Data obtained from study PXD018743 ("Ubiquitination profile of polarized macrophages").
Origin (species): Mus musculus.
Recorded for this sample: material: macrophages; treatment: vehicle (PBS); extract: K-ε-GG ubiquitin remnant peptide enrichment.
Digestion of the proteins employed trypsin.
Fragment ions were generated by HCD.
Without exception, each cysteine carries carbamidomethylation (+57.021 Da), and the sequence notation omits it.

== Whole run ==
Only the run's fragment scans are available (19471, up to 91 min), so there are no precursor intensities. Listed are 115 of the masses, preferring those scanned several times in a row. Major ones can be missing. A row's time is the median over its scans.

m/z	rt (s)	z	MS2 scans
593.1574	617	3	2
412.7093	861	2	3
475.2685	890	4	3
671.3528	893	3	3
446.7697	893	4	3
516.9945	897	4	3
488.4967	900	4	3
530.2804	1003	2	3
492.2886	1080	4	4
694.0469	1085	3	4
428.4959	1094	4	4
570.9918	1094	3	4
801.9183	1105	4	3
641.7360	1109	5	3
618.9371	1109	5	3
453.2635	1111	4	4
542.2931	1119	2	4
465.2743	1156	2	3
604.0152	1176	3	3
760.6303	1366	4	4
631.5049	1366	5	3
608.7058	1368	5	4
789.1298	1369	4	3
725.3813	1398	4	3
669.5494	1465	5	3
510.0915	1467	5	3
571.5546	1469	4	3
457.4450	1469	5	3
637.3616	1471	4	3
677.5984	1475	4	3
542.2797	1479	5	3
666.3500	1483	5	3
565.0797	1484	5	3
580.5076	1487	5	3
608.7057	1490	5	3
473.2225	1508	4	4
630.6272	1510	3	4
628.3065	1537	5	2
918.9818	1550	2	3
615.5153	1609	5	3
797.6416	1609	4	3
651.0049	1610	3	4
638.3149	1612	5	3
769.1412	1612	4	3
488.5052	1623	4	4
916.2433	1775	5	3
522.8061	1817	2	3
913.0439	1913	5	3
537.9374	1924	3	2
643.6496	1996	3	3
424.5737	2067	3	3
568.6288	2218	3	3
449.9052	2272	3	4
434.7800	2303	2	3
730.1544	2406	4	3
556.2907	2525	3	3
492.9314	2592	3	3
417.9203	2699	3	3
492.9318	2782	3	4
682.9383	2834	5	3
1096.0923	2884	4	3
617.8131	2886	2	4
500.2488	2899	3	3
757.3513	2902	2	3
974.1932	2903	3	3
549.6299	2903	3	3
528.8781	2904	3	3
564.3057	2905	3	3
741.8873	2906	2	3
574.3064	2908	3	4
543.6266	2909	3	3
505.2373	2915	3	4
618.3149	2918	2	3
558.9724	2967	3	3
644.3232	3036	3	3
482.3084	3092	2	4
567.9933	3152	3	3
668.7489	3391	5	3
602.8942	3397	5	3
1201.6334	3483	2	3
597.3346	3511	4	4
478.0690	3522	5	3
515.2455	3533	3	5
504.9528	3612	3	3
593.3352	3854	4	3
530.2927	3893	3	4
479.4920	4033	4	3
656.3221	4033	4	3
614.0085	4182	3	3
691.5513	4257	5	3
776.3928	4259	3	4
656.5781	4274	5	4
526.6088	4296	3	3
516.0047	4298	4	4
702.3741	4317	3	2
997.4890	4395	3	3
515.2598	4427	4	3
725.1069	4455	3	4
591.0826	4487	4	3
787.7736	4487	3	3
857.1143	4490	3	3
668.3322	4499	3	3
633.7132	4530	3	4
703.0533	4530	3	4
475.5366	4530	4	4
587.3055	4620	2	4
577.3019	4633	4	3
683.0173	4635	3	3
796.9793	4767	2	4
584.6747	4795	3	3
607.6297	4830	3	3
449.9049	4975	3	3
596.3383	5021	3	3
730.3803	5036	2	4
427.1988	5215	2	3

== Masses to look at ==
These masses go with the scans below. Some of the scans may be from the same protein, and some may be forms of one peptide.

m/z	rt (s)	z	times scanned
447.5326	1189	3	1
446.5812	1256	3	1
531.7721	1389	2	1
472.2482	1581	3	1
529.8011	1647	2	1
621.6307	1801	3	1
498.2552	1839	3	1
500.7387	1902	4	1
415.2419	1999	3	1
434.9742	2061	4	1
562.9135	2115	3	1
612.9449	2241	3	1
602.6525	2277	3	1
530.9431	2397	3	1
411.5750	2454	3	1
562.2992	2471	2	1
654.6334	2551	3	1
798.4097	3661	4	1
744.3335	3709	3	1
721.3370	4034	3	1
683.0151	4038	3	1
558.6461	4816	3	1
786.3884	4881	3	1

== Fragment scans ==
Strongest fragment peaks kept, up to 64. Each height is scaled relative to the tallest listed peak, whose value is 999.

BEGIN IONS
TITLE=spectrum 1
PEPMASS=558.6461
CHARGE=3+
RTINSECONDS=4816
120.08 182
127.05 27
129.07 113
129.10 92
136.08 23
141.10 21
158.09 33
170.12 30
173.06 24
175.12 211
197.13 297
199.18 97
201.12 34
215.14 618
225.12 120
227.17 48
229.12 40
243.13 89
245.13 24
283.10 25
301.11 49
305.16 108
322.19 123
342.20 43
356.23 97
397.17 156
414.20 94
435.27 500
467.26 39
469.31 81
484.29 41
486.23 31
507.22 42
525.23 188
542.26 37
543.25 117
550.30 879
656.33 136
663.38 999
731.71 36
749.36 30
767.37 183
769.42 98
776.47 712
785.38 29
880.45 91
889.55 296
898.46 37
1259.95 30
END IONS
Ion assignments:
120.08: imm(F)
158.09: y(1)-17
173.06: GD internal
175.12: y(1)
199.18: LL-28 internal
201.12: LD-28 internal
215.14: a(2)
225.12: b(2)-18
227.17: LL internal
229.12: LD internal
243.13: b(2)
301.11: GDQ internal
305.16: y(2)-17
322.19: y(2)
342.20: LLD internal
356.23: K(+114.04)L internal
397.17: b(4)-18
414.20: IGDQ internal
435.27: y(3)
469.31: K(+114.04)LL internal
484.29: QK(+114.04)L internal
486.23: DQK(+114.04) internal
525.23: b(5)-18
543.25: GDQK(+114.04) internal
550.30: y(4)
663.38: y(5)
767.37: b(6)-18
776.47: y(6)
785.38: b(6)
880.45: b(7)-18
889.55: y(7)
898.46: b(7)
Proposed sequence: EIGDQK(+114.04)LLLDLFR
Confidence: 0.99
Next best: none found
From: Spermatogenesis-defective protein 39 homolog (Vipas39, Q8BGQ1)

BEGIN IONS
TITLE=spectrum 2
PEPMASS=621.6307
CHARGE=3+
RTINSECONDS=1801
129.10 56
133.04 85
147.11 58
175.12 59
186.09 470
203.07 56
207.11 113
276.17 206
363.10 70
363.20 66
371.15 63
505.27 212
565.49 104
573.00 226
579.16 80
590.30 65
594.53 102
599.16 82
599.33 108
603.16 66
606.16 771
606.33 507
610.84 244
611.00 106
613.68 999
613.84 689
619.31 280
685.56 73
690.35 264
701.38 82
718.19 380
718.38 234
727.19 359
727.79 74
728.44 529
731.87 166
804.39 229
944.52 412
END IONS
Ion assignments:
133.04: imm(C(cam))
175.12: y(1)
203.07: b(2)
276.17: y(2)
363.10: b(3)
363.20: y(3)
505.27: y(5)
619.31: y(6)
690.35: y(7)
804.39: y(8)
Proposed sequence: SDCVK(+114.04)NLQNANAASTR
Confidence: 0.99
Next best: none found
From: Interferon-gamma-inducible GTPase 10 (Gm12250, Q0GUM3)

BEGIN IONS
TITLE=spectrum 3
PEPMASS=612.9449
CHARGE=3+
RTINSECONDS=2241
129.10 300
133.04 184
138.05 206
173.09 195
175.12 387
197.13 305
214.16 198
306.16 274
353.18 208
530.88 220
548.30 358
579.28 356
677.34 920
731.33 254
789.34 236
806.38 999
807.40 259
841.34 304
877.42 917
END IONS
Ion assignments:
133.04: imm(C(cam))
173.09: AT internal
175.12: y(1)
214.16: a(2)
306.16: y(2)
353.18: b(3)-17
548.30: y(3)
677.34: y(4)
789.34: y(5)-17
806.38: y(5)
841.34: b(7)-18
877.42: y(6)
Proposed sequence: QLQECEATAEEK(+114.04)MR
Confidence: 0.90
Next best: none found
From: Mitotic spindle assembly checkpoint protein MAD1 (Mad1l1, Q9WTX8)

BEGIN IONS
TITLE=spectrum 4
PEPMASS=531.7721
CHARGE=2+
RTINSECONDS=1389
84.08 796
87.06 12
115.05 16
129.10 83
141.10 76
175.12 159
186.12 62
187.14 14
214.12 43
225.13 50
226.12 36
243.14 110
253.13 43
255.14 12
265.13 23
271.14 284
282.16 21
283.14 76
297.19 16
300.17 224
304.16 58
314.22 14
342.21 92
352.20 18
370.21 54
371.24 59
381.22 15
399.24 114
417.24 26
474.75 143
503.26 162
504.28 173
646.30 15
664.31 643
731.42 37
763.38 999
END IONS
Ion assignments:
175.12: y(1)
282.16: b(2)-18
283.14: b(2)-17
300.17: b(2)
304.16: y(2)
314.22: K(+114.04)V-28 internal
342.21: K(+114.04)V internal
371.24: a(3)
381.22: b(3)-18
399.24: b(3)
417.24: y(3)
503.26: y(7)^2
504.28: y(4)
646.30: b(5)
664.31: y(5)
763.38: y(6)
Proposed sequence: GK(+114.04)VCSLER
Confidence: 0.99
Next best: none found
From: Spermatogenesis-defective protein 39 homolog (Vipas39, Q8BGQ1)

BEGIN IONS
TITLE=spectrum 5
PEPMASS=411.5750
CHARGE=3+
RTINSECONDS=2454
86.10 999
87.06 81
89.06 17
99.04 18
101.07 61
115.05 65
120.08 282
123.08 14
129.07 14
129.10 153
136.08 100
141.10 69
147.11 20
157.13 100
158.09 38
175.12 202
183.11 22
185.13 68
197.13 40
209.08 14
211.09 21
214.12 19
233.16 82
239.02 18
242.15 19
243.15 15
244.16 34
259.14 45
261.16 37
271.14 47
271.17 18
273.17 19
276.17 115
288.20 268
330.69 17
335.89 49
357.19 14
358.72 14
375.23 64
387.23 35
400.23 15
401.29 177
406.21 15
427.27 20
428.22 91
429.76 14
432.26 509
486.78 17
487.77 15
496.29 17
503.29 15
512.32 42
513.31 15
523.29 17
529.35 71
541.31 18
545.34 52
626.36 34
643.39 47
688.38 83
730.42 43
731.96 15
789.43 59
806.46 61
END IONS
Ion assignments:
86.10: imm(L/I)
87.06: GG-28 internal
101.07: GA-28 internal
115.05: GG internal
120.08: imm(F)
129.07: GA internal
157.13: AL-28 internal
158.09: y(1)-17
175.12: y(1)
185.13: AL internal
233.16: a(2)
242.15: GAL internal
243.15: b(2)-18
259.14: y(2)-17
261.16: b(2)
273.17: y(5)^2
276.17: y(2)
357.19: K(+114.04)GG internal
375.23: y(3)
428.22: K(+114.04)GGA internal
432.26: y(4)
486.78: y(9)^2
503.29: b(3)
545.34: y(5)
688.38: b(6)
730.42: y(8)
Proposed sequence: FLK(+114.04)GGALGVTR
Confidence: 0.99
Next best: none found
From: Oxidative stress induced growth inhibitor family member 2 (Osgin2, Q3TEE9)

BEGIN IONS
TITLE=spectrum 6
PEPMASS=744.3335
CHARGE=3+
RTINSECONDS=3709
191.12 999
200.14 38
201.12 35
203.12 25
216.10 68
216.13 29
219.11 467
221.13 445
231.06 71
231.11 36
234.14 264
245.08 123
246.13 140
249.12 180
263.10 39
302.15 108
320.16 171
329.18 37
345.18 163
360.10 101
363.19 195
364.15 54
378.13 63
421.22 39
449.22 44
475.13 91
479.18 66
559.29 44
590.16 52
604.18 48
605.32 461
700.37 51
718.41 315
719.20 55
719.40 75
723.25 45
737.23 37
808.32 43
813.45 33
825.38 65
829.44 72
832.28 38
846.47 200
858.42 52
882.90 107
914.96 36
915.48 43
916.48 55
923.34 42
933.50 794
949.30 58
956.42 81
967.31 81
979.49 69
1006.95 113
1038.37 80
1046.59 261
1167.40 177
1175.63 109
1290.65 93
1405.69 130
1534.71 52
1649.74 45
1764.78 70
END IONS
Ion assignments:
191.12: a(2)
201.12: LS internal
216.10: SQ internal
216.13: y(2)-18
219.11: b(2)
221.13: FT-28 internal
231.06: DD internal
231.11: FT-18 internal
234.14: y(2)
245.08: DE internal
249.12: FT internal
263.10: FD internal
302.15: b(3)-18
320.16: b(3)
329.18: LSQ internal
345.18: y(3)-18
360.10: DDE internal
363.19: y(3)
364.15: TFD internal
378.13: FDD internal
449.22: b(4)-18
475.13: DDED internal
479.18: TFDD internal
605.32: y(4)
718.41: y(5)
808.32: b(7)-18
825.38: y(13)^2
829.44: y(6)-17
846.47: y(6)
882.90: y(14)^2
915.48: y(7)-18
916.48: y(7)-17
923.34: b(8)-18
933.50: y(7)
956.42: y(15)^2
1006.95: y(16)^2
1038.37: b(9)-18
1046.59: y(8)
1167.40: b(10)-18
1175.63: y(9)
1290.65: y(10)
1405.69: y(11)
1534.71: y(12)
1649.74: y(13)
1764.78: y(14)
Proposed sequence: AFTFDDEDDELSQLK(+114.04)ESK
Confidence: 0.90
Next best: none found
From: Spermatogenesis-defective protein 39 homolog (Vipas39, Q8BGQ1)

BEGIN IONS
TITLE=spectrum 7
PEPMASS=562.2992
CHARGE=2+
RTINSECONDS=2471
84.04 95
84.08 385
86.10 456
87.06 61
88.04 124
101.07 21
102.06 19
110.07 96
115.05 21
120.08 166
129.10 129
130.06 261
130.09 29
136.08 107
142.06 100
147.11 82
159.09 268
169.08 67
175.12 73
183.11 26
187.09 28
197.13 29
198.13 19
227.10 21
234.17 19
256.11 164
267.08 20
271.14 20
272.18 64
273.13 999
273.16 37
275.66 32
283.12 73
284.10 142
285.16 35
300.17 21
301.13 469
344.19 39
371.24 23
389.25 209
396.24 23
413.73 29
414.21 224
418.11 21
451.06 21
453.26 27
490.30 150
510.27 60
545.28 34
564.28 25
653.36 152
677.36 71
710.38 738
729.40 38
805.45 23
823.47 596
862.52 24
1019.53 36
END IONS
Ion assignments:
84.08: imm(K-17)
86.10: imm(L/I)
87.06: a(1)
129.10: y(1)-18
130.09: y(1)-17
136.08: imm(Y)
147.11: y(1)
159.09: imm(W)
272.18: WL-28 internal
273.13: a(2)
283.12: b(2)-18
284.10: b(2)-17
300.17: WL internal
301.13: b(2)
344.19: TK(+114.04) internal
371.24: y(2)-18
389.25: y(2)
414.21: b(3)
490.30: y(3)
653.36: y(4)
710.38: y(5)
823.47: y(6)
Proposed sequence: NWLGYTK(+114.04)K
Confidence: 0.99
Next best: none found
From: Spermatogenesis-defective protein 39 homolog (Vipas39, Q8BGQ1)

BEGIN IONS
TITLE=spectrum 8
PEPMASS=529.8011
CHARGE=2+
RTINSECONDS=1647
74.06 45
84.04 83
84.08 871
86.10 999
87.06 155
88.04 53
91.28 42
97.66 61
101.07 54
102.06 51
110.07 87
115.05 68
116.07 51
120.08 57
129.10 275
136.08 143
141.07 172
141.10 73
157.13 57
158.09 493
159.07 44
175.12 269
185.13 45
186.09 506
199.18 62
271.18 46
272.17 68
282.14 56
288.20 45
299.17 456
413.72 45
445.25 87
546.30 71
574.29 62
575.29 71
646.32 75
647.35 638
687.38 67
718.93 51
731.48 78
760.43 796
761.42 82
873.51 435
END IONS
Ion assignments:
74.06: imm(T)
84.04: imm(E-18)
86.10: imm(L/I)
87.06: a(1)
102.06: imm(E)
157.13: AL-28 internal
158.09: a(2)
175.12: y(1)
185.13: AL internal
186.09: b(2)
271.18: a(3)
282.14: b(3)-17
299.17: b(3)
546.30: y(3)
647.35: y(4)
760.43: y(5)
873.51: y(6)
Proposed sequence: NALLTK(+114.04)ER
Confidence: 0.99
Next best: none found
From: Mitotic spindle assembly checkpoint protein MAD1 (Mad1l1, Q9WTX8)

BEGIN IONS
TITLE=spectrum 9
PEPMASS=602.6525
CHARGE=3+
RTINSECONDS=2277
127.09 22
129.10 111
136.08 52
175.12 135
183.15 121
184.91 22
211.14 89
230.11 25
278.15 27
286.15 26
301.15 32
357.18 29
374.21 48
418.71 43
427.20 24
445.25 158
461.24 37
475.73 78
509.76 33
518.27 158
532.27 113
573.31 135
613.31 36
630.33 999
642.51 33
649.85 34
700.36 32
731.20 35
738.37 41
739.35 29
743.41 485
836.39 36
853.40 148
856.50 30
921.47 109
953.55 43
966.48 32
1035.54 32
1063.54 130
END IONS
Ion assignments:
175.12: y(1)
183.15: PL-28 internal
211.14: PL internal
286.15: y(2)-17
357.18: y(3)-17
374.21: y(3)
427.20: b(6)^2
445.25: y(4)
475.73: b(7)^2
532.27: b(8)^2
573.31: y(5)
613.31: y(6)-17
630.33: y(6)
738.37: b(5)
743.41: y(7)
853.40: b(6)
856.50: y(8)
953.55: y(9)
1035.54: a(8)
1063.54: b(8)
Proposed sequence: INHK(+114.04)MDPLIGQAAQR
Confidence: 0.99
Next best: none found
From: Protein BTG1 (Btg1, P62325)

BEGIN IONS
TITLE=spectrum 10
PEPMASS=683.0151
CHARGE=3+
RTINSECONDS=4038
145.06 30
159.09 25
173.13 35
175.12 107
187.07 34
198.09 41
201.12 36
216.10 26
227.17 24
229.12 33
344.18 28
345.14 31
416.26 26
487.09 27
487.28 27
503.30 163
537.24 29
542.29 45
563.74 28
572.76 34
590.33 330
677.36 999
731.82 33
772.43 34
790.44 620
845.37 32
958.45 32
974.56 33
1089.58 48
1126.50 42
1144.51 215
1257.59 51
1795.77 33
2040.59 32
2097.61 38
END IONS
Ion assignments:
145.06: b(2)
173.13: LS-28 internal
175.12: y(1)
187.07: DA internal
198.09: b(3)-18
201.12: LS internal
216.10: b(3)
227.17: IL internal
229.12: ID internal
345.14: b(4)
416.26: y(3)
503.30: y(4)
537.24: b(9)^2
542.29: K(+114.04)IDA internal
563.74: b(10)-18^2
572.76: b(10)^2
590.33: y(5)
677.36: y(6)
772.43: y(7)-18
790.44: y(7)
845.37: b(7)
958.45: b(8)
974.56: y(9)
1089.58: y(10)
1126.50: b(10)-18
1144.51: b(10)
1257.59: b(11)
Proposed sequence: GSAEEEK(+114.04)IDAILSSSQIR
Confidence: 0.99
Next best: none found
From: Spermatogenesis-defective protein 39 homolog (Vipas39, Q8BGQ1)

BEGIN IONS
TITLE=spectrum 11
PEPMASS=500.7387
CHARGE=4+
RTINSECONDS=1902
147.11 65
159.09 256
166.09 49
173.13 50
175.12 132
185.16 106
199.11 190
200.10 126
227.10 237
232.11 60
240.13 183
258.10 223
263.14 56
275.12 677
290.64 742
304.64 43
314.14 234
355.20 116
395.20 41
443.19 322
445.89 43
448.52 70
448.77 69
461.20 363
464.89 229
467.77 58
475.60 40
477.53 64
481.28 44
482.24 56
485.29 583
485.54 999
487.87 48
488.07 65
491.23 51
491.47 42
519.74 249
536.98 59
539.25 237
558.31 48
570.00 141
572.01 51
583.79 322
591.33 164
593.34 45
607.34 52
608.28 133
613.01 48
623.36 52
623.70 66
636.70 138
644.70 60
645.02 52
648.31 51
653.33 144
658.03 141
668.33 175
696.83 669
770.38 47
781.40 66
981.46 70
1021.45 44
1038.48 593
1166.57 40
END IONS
Ion assignments:
159.09: imm(W)
175.12: y(1)
199.11: PE-28 internal
227.10: PE internal
275.12: b(2)
304.64: b(4)^2
355.20: PEK internal
395.20: y(3)
443.19: b(3)-18
461.20: b(3)
464.89: y(11)^3
482.24: y(4)
519.74: y(8)^2
539.25: y(5)
583.79: y(9)^2
608.28: b(4)
648.31: y(10)^2
696.83: y(11)^2
770.38: y(12)^2
781.40: y(6)
1021.45: y(8)-17
1038.48: y(8)
1166.57: y(9)
Proposed sequence: HHWFPEKPCK(+114.04)GSGYR
Confidence: 0.99
Next best: none found
From: Protein BTG1 (Btg1, P62325)

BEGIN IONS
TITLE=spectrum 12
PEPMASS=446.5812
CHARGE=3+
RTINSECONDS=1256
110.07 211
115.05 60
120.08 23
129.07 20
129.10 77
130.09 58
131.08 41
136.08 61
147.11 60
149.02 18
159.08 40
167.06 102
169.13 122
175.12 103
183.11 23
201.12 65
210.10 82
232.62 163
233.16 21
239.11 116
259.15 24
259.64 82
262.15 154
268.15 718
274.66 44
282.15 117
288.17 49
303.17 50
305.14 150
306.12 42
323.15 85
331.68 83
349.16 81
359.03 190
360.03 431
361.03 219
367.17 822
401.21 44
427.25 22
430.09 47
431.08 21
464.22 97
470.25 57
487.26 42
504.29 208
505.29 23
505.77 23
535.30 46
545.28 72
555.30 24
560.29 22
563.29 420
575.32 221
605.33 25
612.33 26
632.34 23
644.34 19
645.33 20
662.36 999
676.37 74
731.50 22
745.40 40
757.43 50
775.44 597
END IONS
Ion assignments:
110.07: imm(H)
131.08: SA-28 internal
159.08: SA internal
175.12: y(1)
183.11: LS-18 internal
201.12: LS internal
232.62: b(4)^2
239.11: b(2)
262.15: y(2)
282.15: b(5)^2
288.17: y(4)^2
331.68: y(5)^2
349.16: b(3)-18
367.17: b(3)
401.21: SAK(+114.04) internal
464.22: b(4)
487.26: y(3)-17
504.29: y(3)
535.30: a(5)
545.28: b(5)-18
563.29: b(5)
575.32: y(4)
645.33: y(5)-17
662.36: y(5)
676.37: b(6)
745.40: b(7)-18
757.43: y(6)-18
775.44: y(6)
Proposed sequence: HTQPVLSAK(+114.04)SR
Confidence: 0.99
Next best: none found
From: E3 ubiquitin-protein ligase Arkadia (Rnf111, Q99ML9)

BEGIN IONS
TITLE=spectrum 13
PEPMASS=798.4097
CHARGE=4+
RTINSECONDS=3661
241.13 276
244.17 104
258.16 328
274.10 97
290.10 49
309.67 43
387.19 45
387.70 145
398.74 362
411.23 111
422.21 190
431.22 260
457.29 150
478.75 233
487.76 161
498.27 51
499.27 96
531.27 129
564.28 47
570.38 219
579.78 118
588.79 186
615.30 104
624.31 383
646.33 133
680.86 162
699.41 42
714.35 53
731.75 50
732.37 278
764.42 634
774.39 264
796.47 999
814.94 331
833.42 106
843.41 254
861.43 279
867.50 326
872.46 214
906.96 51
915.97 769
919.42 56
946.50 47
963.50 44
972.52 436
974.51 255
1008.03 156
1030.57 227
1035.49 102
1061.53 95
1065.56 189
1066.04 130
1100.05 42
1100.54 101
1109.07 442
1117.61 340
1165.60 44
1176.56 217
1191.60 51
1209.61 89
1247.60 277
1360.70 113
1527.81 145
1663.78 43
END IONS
Ion assignments:
241.13: b(2)-17
244.17: y(2)
258.16: b(2)
274.10: SDA internal
387.19: LSDA internal
387.70: b(7)^2
398.74: y(7)^2
411.23: PAK(+114.04) internal
422.21: b(8)-18^2
431.22: b(8)^2
457.29: y(4)
478.75: b(9)-18^2
487.76: b(9)^2
498.27: PAK(+114.04)S internal
499.27: b(5)
531.27: b(10)^2
564.28: AK(+114.04)SY internal
570.38: y(5)
579.78: b(11)-18^2
588.79: b(11)^2
615.30: b(12)-18^2
624.31: b(12)^2
646.33: b(6)
680.86: b(13)^2
699.41: y(6)
732.37: PAK(+114.04)SYA internal
764.42: y(13)^2
774.39: b(7)
796.47: y(7)
814.94: y(14)^2
843.41: b(8)-18
861.43: b(8)
867.50: y(8)
872.46: y(15)^2
906.96: y(16)-18^2
915.97: y(16)^2
963.50: y(17)-18^2
972.52: y(17)^2
974.51: b(9)
1008.03: y(18)^2
1030.57: y(9)
1061.53: b(10)
1065.56: y(19)^2
1100.05: y(20)-18^2
1100.54: y(20)-17^2
1109.07: y(20)^2
1117.61: y(10)
1165.60: y(21)^2
1176.56: b(11)
1247.60: b(12)
1360.70: b(13)
1527.81: y(13)
1663.78: b(16)
Proposed sequence: TRPGSFQSLSDALSDTPAK(+114.04)SYAPELGRPK
Confidence: 0.99
Next best: none found
From: Spermatogenesis-defective protein 39 homolog (Vipas39, Q8BGQ1)

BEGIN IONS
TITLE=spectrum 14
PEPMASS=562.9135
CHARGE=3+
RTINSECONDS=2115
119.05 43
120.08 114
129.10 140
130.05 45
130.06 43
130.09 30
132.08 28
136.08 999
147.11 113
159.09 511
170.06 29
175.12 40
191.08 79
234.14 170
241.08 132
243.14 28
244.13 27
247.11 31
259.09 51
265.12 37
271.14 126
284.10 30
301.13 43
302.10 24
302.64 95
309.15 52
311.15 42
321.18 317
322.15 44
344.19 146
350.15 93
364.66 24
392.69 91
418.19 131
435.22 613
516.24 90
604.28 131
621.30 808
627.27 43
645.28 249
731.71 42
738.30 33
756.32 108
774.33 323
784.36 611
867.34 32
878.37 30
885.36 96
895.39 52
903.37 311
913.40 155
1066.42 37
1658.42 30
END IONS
Ion assignments:
129.10: y(1)-18
130.09: y(1)-17
136.08: imm(Y)
147.11: y(1)
159.09: imm(W)
234.14: y(2)
241.08: EE-18 internal
259.09: EE internal
301.13: WN internal
302.10: GDE internal
302.64: y(5)-17^2
311.15: y(5)^2
321.18: y(3)
322.15: YW-28 internal
344.19: b(2)
350.15: YW internal
392.69: y(6)^2
418.19: y(4)-17
435.22: y(4)
516.24: b(4)
604.28: y(5)-17
621.30: y(5)
627.27: b(5)-18
645.28: b(5)
756.32: b(6)-18
774.33: b(6)
784.36: y(6)
885.36: b(7)-18
895.39: y(7)-18
903.37: b(7)
913.40: y(7)
1066.42: b(8)
Proposed sequence: TK(+114.04)GDEEEYWNSSK
Confidence: 0.99
Next best: none found
From: Spermatogenesis-defective protein 39 homolog (Vipas39, Q8BGQ1)

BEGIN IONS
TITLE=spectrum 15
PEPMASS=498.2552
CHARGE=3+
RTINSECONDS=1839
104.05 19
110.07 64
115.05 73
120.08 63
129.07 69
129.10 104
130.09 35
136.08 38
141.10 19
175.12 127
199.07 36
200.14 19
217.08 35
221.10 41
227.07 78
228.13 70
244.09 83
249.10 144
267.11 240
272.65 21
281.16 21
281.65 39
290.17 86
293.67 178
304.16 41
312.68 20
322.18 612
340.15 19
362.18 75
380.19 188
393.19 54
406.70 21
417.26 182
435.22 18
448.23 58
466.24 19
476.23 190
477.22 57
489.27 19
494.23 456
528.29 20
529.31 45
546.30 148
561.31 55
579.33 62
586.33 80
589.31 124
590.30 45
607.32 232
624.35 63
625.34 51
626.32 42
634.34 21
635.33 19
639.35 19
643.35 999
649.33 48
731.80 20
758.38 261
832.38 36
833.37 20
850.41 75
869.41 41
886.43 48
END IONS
Ion assignments:
110.07: imm(H)
175.12: y(1)
200.14: LN-28 internal
228.13: LN internal
244.09: QD internal
249.10: b(2)-18
267.11: b(2)
304.16: b(5)^2
322.18: y(4)^2
362.18: b(3)-18
380.19: b(3)
417.26: y(2)
466.24: a(4)
476.23: b(4)-18
494.23: b(4)
528.29: y(3)-18
546.30: y(3)
579.33: a(5)
589.31: b(5)-18
607.32: b(5)
625.34: y(4)-18
626.32: y(4)-17
643.35: y(4)
758.38: y(5)
832.38: b(7)-18
833.37: b(7)-17
850.41: b(7)
869.41: y(6)-17
886.43: y(6)
Proposed sequence: EHLNIQDPEK(+114.04)R
Confidence: 0.99
Next best: none found
From: Spermatogenesis-defective protein 39 homolog (Vipas39, Q8BGQ1)

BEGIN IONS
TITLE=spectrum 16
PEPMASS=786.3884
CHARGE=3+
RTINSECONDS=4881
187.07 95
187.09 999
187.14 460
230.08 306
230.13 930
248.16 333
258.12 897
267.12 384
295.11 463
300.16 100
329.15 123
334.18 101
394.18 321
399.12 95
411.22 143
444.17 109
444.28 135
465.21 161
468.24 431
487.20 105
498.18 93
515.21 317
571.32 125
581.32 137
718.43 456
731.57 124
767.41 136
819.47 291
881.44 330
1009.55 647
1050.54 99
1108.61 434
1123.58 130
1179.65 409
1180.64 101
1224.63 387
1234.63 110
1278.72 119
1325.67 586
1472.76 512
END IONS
Ion assignments:
187.07: DA internal
230.08: ND internal
230.13: a(2)
248.16: y(2)
258.12: b(2)
300.16: DAL internal
329.15: NDV internal
334.18: LGY internal
411.22: y(3)
444.17: NDVD internal
468.24: y(4)
487.20: b(4)
581.32: y(5)
767.41: y(6)
881.44: y(7)
1050.54: y(17)^2
1123.58: y(8)
1224.63: y(9)
1325.67: y(10)
1472.76: y(11)
Proposed sequence: AWNDVDALFTTK(+114.04)NWLGYTK
Confidence: 0.98
Next best: none found
From: Spermatogenesis-defective protein 39 homolog (Vipas39, Q8BGQ1)

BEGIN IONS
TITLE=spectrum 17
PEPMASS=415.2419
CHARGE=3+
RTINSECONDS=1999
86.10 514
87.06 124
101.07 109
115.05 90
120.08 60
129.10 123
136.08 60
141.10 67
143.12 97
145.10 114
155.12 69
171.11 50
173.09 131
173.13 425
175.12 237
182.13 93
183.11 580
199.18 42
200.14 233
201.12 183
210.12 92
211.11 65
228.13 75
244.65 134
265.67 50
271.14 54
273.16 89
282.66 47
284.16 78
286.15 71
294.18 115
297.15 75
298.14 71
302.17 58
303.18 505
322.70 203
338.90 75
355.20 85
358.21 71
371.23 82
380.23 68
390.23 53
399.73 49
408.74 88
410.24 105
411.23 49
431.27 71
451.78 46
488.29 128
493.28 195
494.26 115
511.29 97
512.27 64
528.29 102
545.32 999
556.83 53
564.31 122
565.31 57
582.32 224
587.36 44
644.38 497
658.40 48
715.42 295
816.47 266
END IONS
Ion assignments:
86.10: imm(L/I)
101.07: a(1)
143.12: AV-28 internal
145.10: TA-28 internal
171.11: AV internal
173.09: TA internal
173.13: SL-28 internal
175.12: y(1)
183.11: SL-18 internal
200.14: a(2)
201.12: SL internal
210.12: b(2)-18
211.11: b(2)-17
228.13: b(2)
273.16: y(3)^2
284.16: SLT-18 internal
286.15: y(2)-17
297.15: b(3)-18
298.14: b(3)-17
302.17: SLT internal
303.18: y(2)
322.70: y(4)^2
358.21: y(5)^2
399.73: y(6)-18^2
408.74: y(6)^2
410.24: b(4)-18
511.29: b(5)-18
512.27: b(5)-17
528.29: y(3)-17
545.32: y(3)
582.32: b(6)-18
644.38: y(4)
715.42: y(5)
816.47: y(6)
Proposed sequence: QVSLTAVK(+114.04)QR
Confidence: 0.99
Next best: none found
From: Cyclin-F (Ccnf, P51944)

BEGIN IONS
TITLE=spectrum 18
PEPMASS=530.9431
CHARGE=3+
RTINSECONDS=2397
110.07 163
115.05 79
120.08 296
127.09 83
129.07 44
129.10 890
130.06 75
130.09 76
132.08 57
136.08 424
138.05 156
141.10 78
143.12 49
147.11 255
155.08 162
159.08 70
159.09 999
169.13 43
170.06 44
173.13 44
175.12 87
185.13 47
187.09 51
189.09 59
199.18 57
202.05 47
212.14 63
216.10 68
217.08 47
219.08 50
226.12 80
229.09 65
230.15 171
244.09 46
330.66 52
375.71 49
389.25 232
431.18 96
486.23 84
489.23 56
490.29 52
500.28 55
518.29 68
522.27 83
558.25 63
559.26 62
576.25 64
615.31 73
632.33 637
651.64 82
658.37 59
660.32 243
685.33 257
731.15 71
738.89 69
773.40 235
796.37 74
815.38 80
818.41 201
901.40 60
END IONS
Ion assignments:
129.10: y(1)-18
130.09: y(1)-17
147.11: y(1)
159.09: imm(W)
212.14: b(2)-18
216.10: NE-28 internal
230.15: b(2)
244.09: NE internal
330.66: b(6)^2
389.25: y(2)
431.18: IDSD internal
486.23: NEK(+114.04) internal
500.28: y(3)-18
518.29: y(3)
615.31: y(4)-17
632.33: y(4)
660.32: b(6)
773.40: b(7)
818.41: y(5)
Proposed sequence: TKIDSDLWNEK(+114.04)K
Confidence: 0.99
Next best: none found
From: Interferon-gamma-inducible GTPase 10 (Gm12250, Q0GUM3)

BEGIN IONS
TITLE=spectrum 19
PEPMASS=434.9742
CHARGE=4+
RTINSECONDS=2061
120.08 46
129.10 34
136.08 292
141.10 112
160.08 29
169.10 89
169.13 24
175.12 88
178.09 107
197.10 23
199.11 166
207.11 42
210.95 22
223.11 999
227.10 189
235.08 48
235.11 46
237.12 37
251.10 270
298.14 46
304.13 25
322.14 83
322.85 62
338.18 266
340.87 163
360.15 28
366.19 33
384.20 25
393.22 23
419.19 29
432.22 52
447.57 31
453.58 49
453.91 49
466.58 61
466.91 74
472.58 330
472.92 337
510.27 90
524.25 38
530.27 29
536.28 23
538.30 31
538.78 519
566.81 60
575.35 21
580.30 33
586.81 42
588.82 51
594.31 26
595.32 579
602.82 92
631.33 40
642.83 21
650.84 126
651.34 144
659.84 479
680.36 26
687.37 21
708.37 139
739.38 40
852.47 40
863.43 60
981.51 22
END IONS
Ion assignments:
136.08: imm(Y)
141.10: AP-28 internal
169.10: AP internal
175.12: y(1)
199.11: PE-28 internal
207.11: YA-28 internal
223.11: a(2)
227.10: PE internal
235.11: YA internal
251.10: b(2)
298.14: APE internal
304.13: b(3)-18
322.14: b(3)
338.18: y(2)
419.19: b(4)
432.22: y(6)^2
472.58: y(11)^3
472.92: y(11)^3 isotope
510.27: y(7)^2
524.25: y(4)
530.27: y(8)-17^2
538.78: y(8)^2
586.81: y(9)-17^2
595.32: y(9)^2
650.84: y(10)-18^2
651.34: y(10)-18^2 isotope
659.84: y(10)^2
708.37: y(11)^2
863.43: y(6)
Proposed sequence: SYAPELGRPK(+114.04)GEYR
Confidence: 0.99
Next best: none found
From: Spermatogenesis-defective protein 39 homolog (Vipas39, Q8BGQ1)

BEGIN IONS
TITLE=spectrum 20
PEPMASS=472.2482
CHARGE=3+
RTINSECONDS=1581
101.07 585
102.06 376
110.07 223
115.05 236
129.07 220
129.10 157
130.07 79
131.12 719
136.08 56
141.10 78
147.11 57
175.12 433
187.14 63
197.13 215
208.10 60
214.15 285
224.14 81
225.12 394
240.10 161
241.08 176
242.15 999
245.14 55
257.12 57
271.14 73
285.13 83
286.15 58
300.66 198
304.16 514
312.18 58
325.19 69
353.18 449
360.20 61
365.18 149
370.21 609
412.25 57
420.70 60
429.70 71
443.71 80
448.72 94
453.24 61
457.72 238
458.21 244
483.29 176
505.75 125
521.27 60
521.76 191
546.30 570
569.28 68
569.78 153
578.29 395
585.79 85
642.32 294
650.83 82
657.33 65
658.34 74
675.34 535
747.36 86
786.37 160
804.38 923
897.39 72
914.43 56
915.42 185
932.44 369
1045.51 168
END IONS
Ion assignments:
101.07: imm(Q)
102.06: imm(E)
175.12: y(1)
214.15: a(2)
224.14: b(2)-18
225.12: b(2)-17
242.15: b(2)
257.12: QQ internal
286.15: y(2)-18
304.16: y(2)
353.18: b(3)-17
370.21: b(3)
457.72: y(6)-18^2
458.21: y(6)-17^2
483.29: b(4)
546.30: y(3)
578.29: y(8)-18^2
642.32: y(9)-18^2
657.33: y(4)-18
675.34: y(4)
786.37: y(5)-18
804.38: y(5)
914.43: y(6)-18
915.42: y(6)-17
932.44: y(6)
1045.51: y(7)
Proposed sequence: LQQLQEEK(+114.04)ER
Confidence: 0.99
Next best: none found
From: Differentially expressed in FDCP 6 (Def6, Q8C2K1)

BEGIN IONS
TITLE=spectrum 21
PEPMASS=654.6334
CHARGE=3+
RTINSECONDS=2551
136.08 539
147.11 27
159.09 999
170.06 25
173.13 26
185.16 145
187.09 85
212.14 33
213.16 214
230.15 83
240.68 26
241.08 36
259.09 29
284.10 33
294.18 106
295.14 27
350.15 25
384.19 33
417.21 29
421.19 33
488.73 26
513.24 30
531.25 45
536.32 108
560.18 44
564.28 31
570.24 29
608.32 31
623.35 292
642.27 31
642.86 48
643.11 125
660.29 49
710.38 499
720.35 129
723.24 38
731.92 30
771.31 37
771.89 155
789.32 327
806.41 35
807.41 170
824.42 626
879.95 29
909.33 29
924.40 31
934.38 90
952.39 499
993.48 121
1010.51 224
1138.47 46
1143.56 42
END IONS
Ion assignments:
136.08: imm(Y)
147.11: y(1)
159.09: imm(W)
212.14: b(2)-18
230.15: b(2)
241.08: EE-18 internal
259.09: EE internal
294.18: y(2)
350.15: YW internal
384.19: b(4)-18
417.21: SSK(+114.04) internal
513.24: b(5)-18
531.25: b(5)
536.32: y(3)
564.28: SSK(+114.04)F internal
623.35: y(4)
642.27: b(6)-18
660.29: b(6)
710.38: y(5)
771.31: b(7)-18
789.32: b(7)
806.41: y(6)-18
807.41: y(6)-17
824.42: y(6)
934.38: b(8)-18
952.39: b(8)
993.48: y(7)-17
1010.51: y(7)
1138.47: b(9)
Proposed sequence: TKGDEEEYWNSSK(+114.04)FK
Confidence: 0.99
Next best: none found
From: Spermatogenesis-defective protein 39 homolog (Vipas39, Q8BGQ1)

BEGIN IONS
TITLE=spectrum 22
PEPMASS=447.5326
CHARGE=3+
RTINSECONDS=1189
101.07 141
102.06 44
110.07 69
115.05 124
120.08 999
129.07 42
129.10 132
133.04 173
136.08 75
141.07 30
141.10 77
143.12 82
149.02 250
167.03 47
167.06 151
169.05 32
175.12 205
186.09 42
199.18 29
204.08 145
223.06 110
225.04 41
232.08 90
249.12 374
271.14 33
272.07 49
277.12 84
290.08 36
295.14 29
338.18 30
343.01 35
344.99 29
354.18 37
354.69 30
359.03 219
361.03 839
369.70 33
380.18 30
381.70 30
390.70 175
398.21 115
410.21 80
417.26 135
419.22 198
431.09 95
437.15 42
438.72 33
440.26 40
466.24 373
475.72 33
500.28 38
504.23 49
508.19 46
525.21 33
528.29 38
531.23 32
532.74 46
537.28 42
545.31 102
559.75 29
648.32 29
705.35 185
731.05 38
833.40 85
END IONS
Ion assignments:
101.07: imm(Q)
102.06: imm(E)
120.08: imm(F)
133.04: imm(C(cam))
175.12: y(1)
249.12: a(2)
277.12: b(2)
417.26: y(2)
437.15: b(3)
508.19: b(4)
528.29: y(3)-17
531.23: CQK(+114.04) internal
532.74: y(7)^2
545.31: y(3)
705.35: y(4)
833.40: y(5)
Proposed sequence: FECAQCQK(+114.04)R
Confidence: 0.99
Next best: none found
From: Transcription factor Sp2 (Sp2, Q9D2H6)

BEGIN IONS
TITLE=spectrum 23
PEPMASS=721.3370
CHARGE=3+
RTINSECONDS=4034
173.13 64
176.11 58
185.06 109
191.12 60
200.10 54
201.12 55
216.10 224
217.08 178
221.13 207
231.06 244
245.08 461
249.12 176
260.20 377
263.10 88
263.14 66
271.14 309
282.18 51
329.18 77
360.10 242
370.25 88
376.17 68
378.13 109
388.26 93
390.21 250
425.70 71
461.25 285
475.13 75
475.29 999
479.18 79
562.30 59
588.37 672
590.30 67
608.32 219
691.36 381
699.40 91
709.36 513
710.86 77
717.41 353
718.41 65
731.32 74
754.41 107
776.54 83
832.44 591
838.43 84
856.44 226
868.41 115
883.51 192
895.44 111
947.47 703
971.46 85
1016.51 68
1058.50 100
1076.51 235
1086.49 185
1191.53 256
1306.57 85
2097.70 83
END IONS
Ion assignments:
173.13: LS-28 internal
201.12: LS internal
216.10: SQ internal
217.08: DE-28 internal
221.13: FT-28 internal
231.06: DD internal
245.08: DE internal
249.12: FT internal
260.20: y(2)
263.10: FD internal
329.18: LSQ internal
360.10: DDE internal
370.25: y(3)-18
378.13: FDD internal
388.26: y(3)
390.21: b(2)
461.25: b(3)
475.13: DDED internal
475.29: y(4)
479.18: TFDD internal
562.30: K(+114.04)AFT internal
588.37: y(5)
608.32: b(4)
691.36: b(5)-18
699.40: y(6)-18
709.36: b(5)
717.41: y(6)
832.44: y(7)
838.43: b(6)-18
856.44: b(6)
947.47: y(8)
971.46: b(7)
1058.50: y(9)-18
1076.51: y(9)
1086.49: b(8)
1191.53: y(10)
1306.57: y(11)
Proposed sequence: FK(+114.04)AFTFDDEDDELSQLK
Confidence: 0.99
Next best: none found
From: Spermatogenesis-defective protein 39 homolog (Vipas39, Q8BGQ1)

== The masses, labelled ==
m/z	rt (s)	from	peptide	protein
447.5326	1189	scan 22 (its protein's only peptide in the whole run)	FECAQCQK(+114.04)R	Sp2 (rests on one peptide)
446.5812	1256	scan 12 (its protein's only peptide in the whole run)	HTQPVLSAK(+114.04)SR	Rnf111 (rests on one peptide)
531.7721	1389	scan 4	GK(+114.04)VCSLER	Vipas39
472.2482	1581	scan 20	LQQLQEEK(+114.04)ER	Def6
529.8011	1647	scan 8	NALLTK(+114.04)ER	Mad1l1
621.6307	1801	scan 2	SDCVK(+114.04)NLQNANAASTR	Gm12250
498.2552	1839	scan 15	EHLNIQDPEK(+114.04)R	Vipas39
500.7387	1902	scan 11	HHWFPEKPCK(+114.04)GSGYR	Btg1
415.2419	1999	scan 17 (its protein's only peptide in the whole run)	QVSLTAVK(+114.04)QR	Ccnf (rests on one peptide)
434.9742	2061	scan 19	SYAPELGRPK(+114.04)GEYR	Vipas39
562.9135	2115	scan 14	TK(+114.04)GDEEEYWNSSK	Vipas39
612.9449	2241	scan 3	QLQECEATAEEK(+114.04)MR	Mad1l1
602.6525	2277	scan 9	INHK(+114.04)MDPLIGQAAQR	Btg1
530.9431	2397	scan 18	TKIDSDLWNEK(+114.04)K	Gm12250
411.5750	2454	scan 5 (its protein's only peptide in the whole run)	FLK(+114.04)GGALGVTR	Osgin2 (rests on one peptide)
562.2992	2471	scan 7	NWLGYTK(+114.04)K	Vipas39
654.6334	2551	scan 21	TKGDEEEYWNSSK(+114.04)FK	Vipas39
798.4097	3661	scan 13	TRPGSFQSLSDALSDTPAK(+114.04)SYAPELGRPK	Vipas39
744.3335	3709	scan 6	AFTFDDEDDELSQLK(+114.04)ESK	Vipas39
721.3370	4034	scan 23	FK(+114.04)AFTFDDEDDELSQLK	Vipas39
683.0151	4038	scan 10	GSAEEEK(+114.04)IDAILSSSQIR	Vipas39
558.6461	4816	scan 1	EIGDQK(+114.04)LLLDLFR	Vipas39
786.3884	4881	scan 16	AWNDVDALFTTK(+114.04)NWLGYTK	Vipas39

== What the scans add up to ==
- Scans 1, 4, 6, 7, 10, 13, 14, 15, 16, 19, 21 and 23: 12 peptides of Spermatogenesis-defective protein 39 homolog (Vipas39, Q8BGQ1). These scans cover residues 4-36, 115-147, 165-172, 231-243, 258-268, 380-399 and 471-488 of its 491 residues.
- Scans 2 and 18: 2 peptides of Interferon-gamma-inducible GTPase 10 (Gm12250, Q0GUM3). These scans cover residues 182-193 and 210-225 of its 417 residues.
- Scans 3 and 8: 2 peptides of Mitotic spindle assembly checkpoint protein MAD1 (Mad1l1, Q9WTX8). These scans cover residues 112-125 and 401-408 of its 717 residues.
- Scans 9 and 11: 2 peptides of Protein BTG1 (Btg1, P62325). These scans cover residues 54-68 and 72-86 of its 171 residues.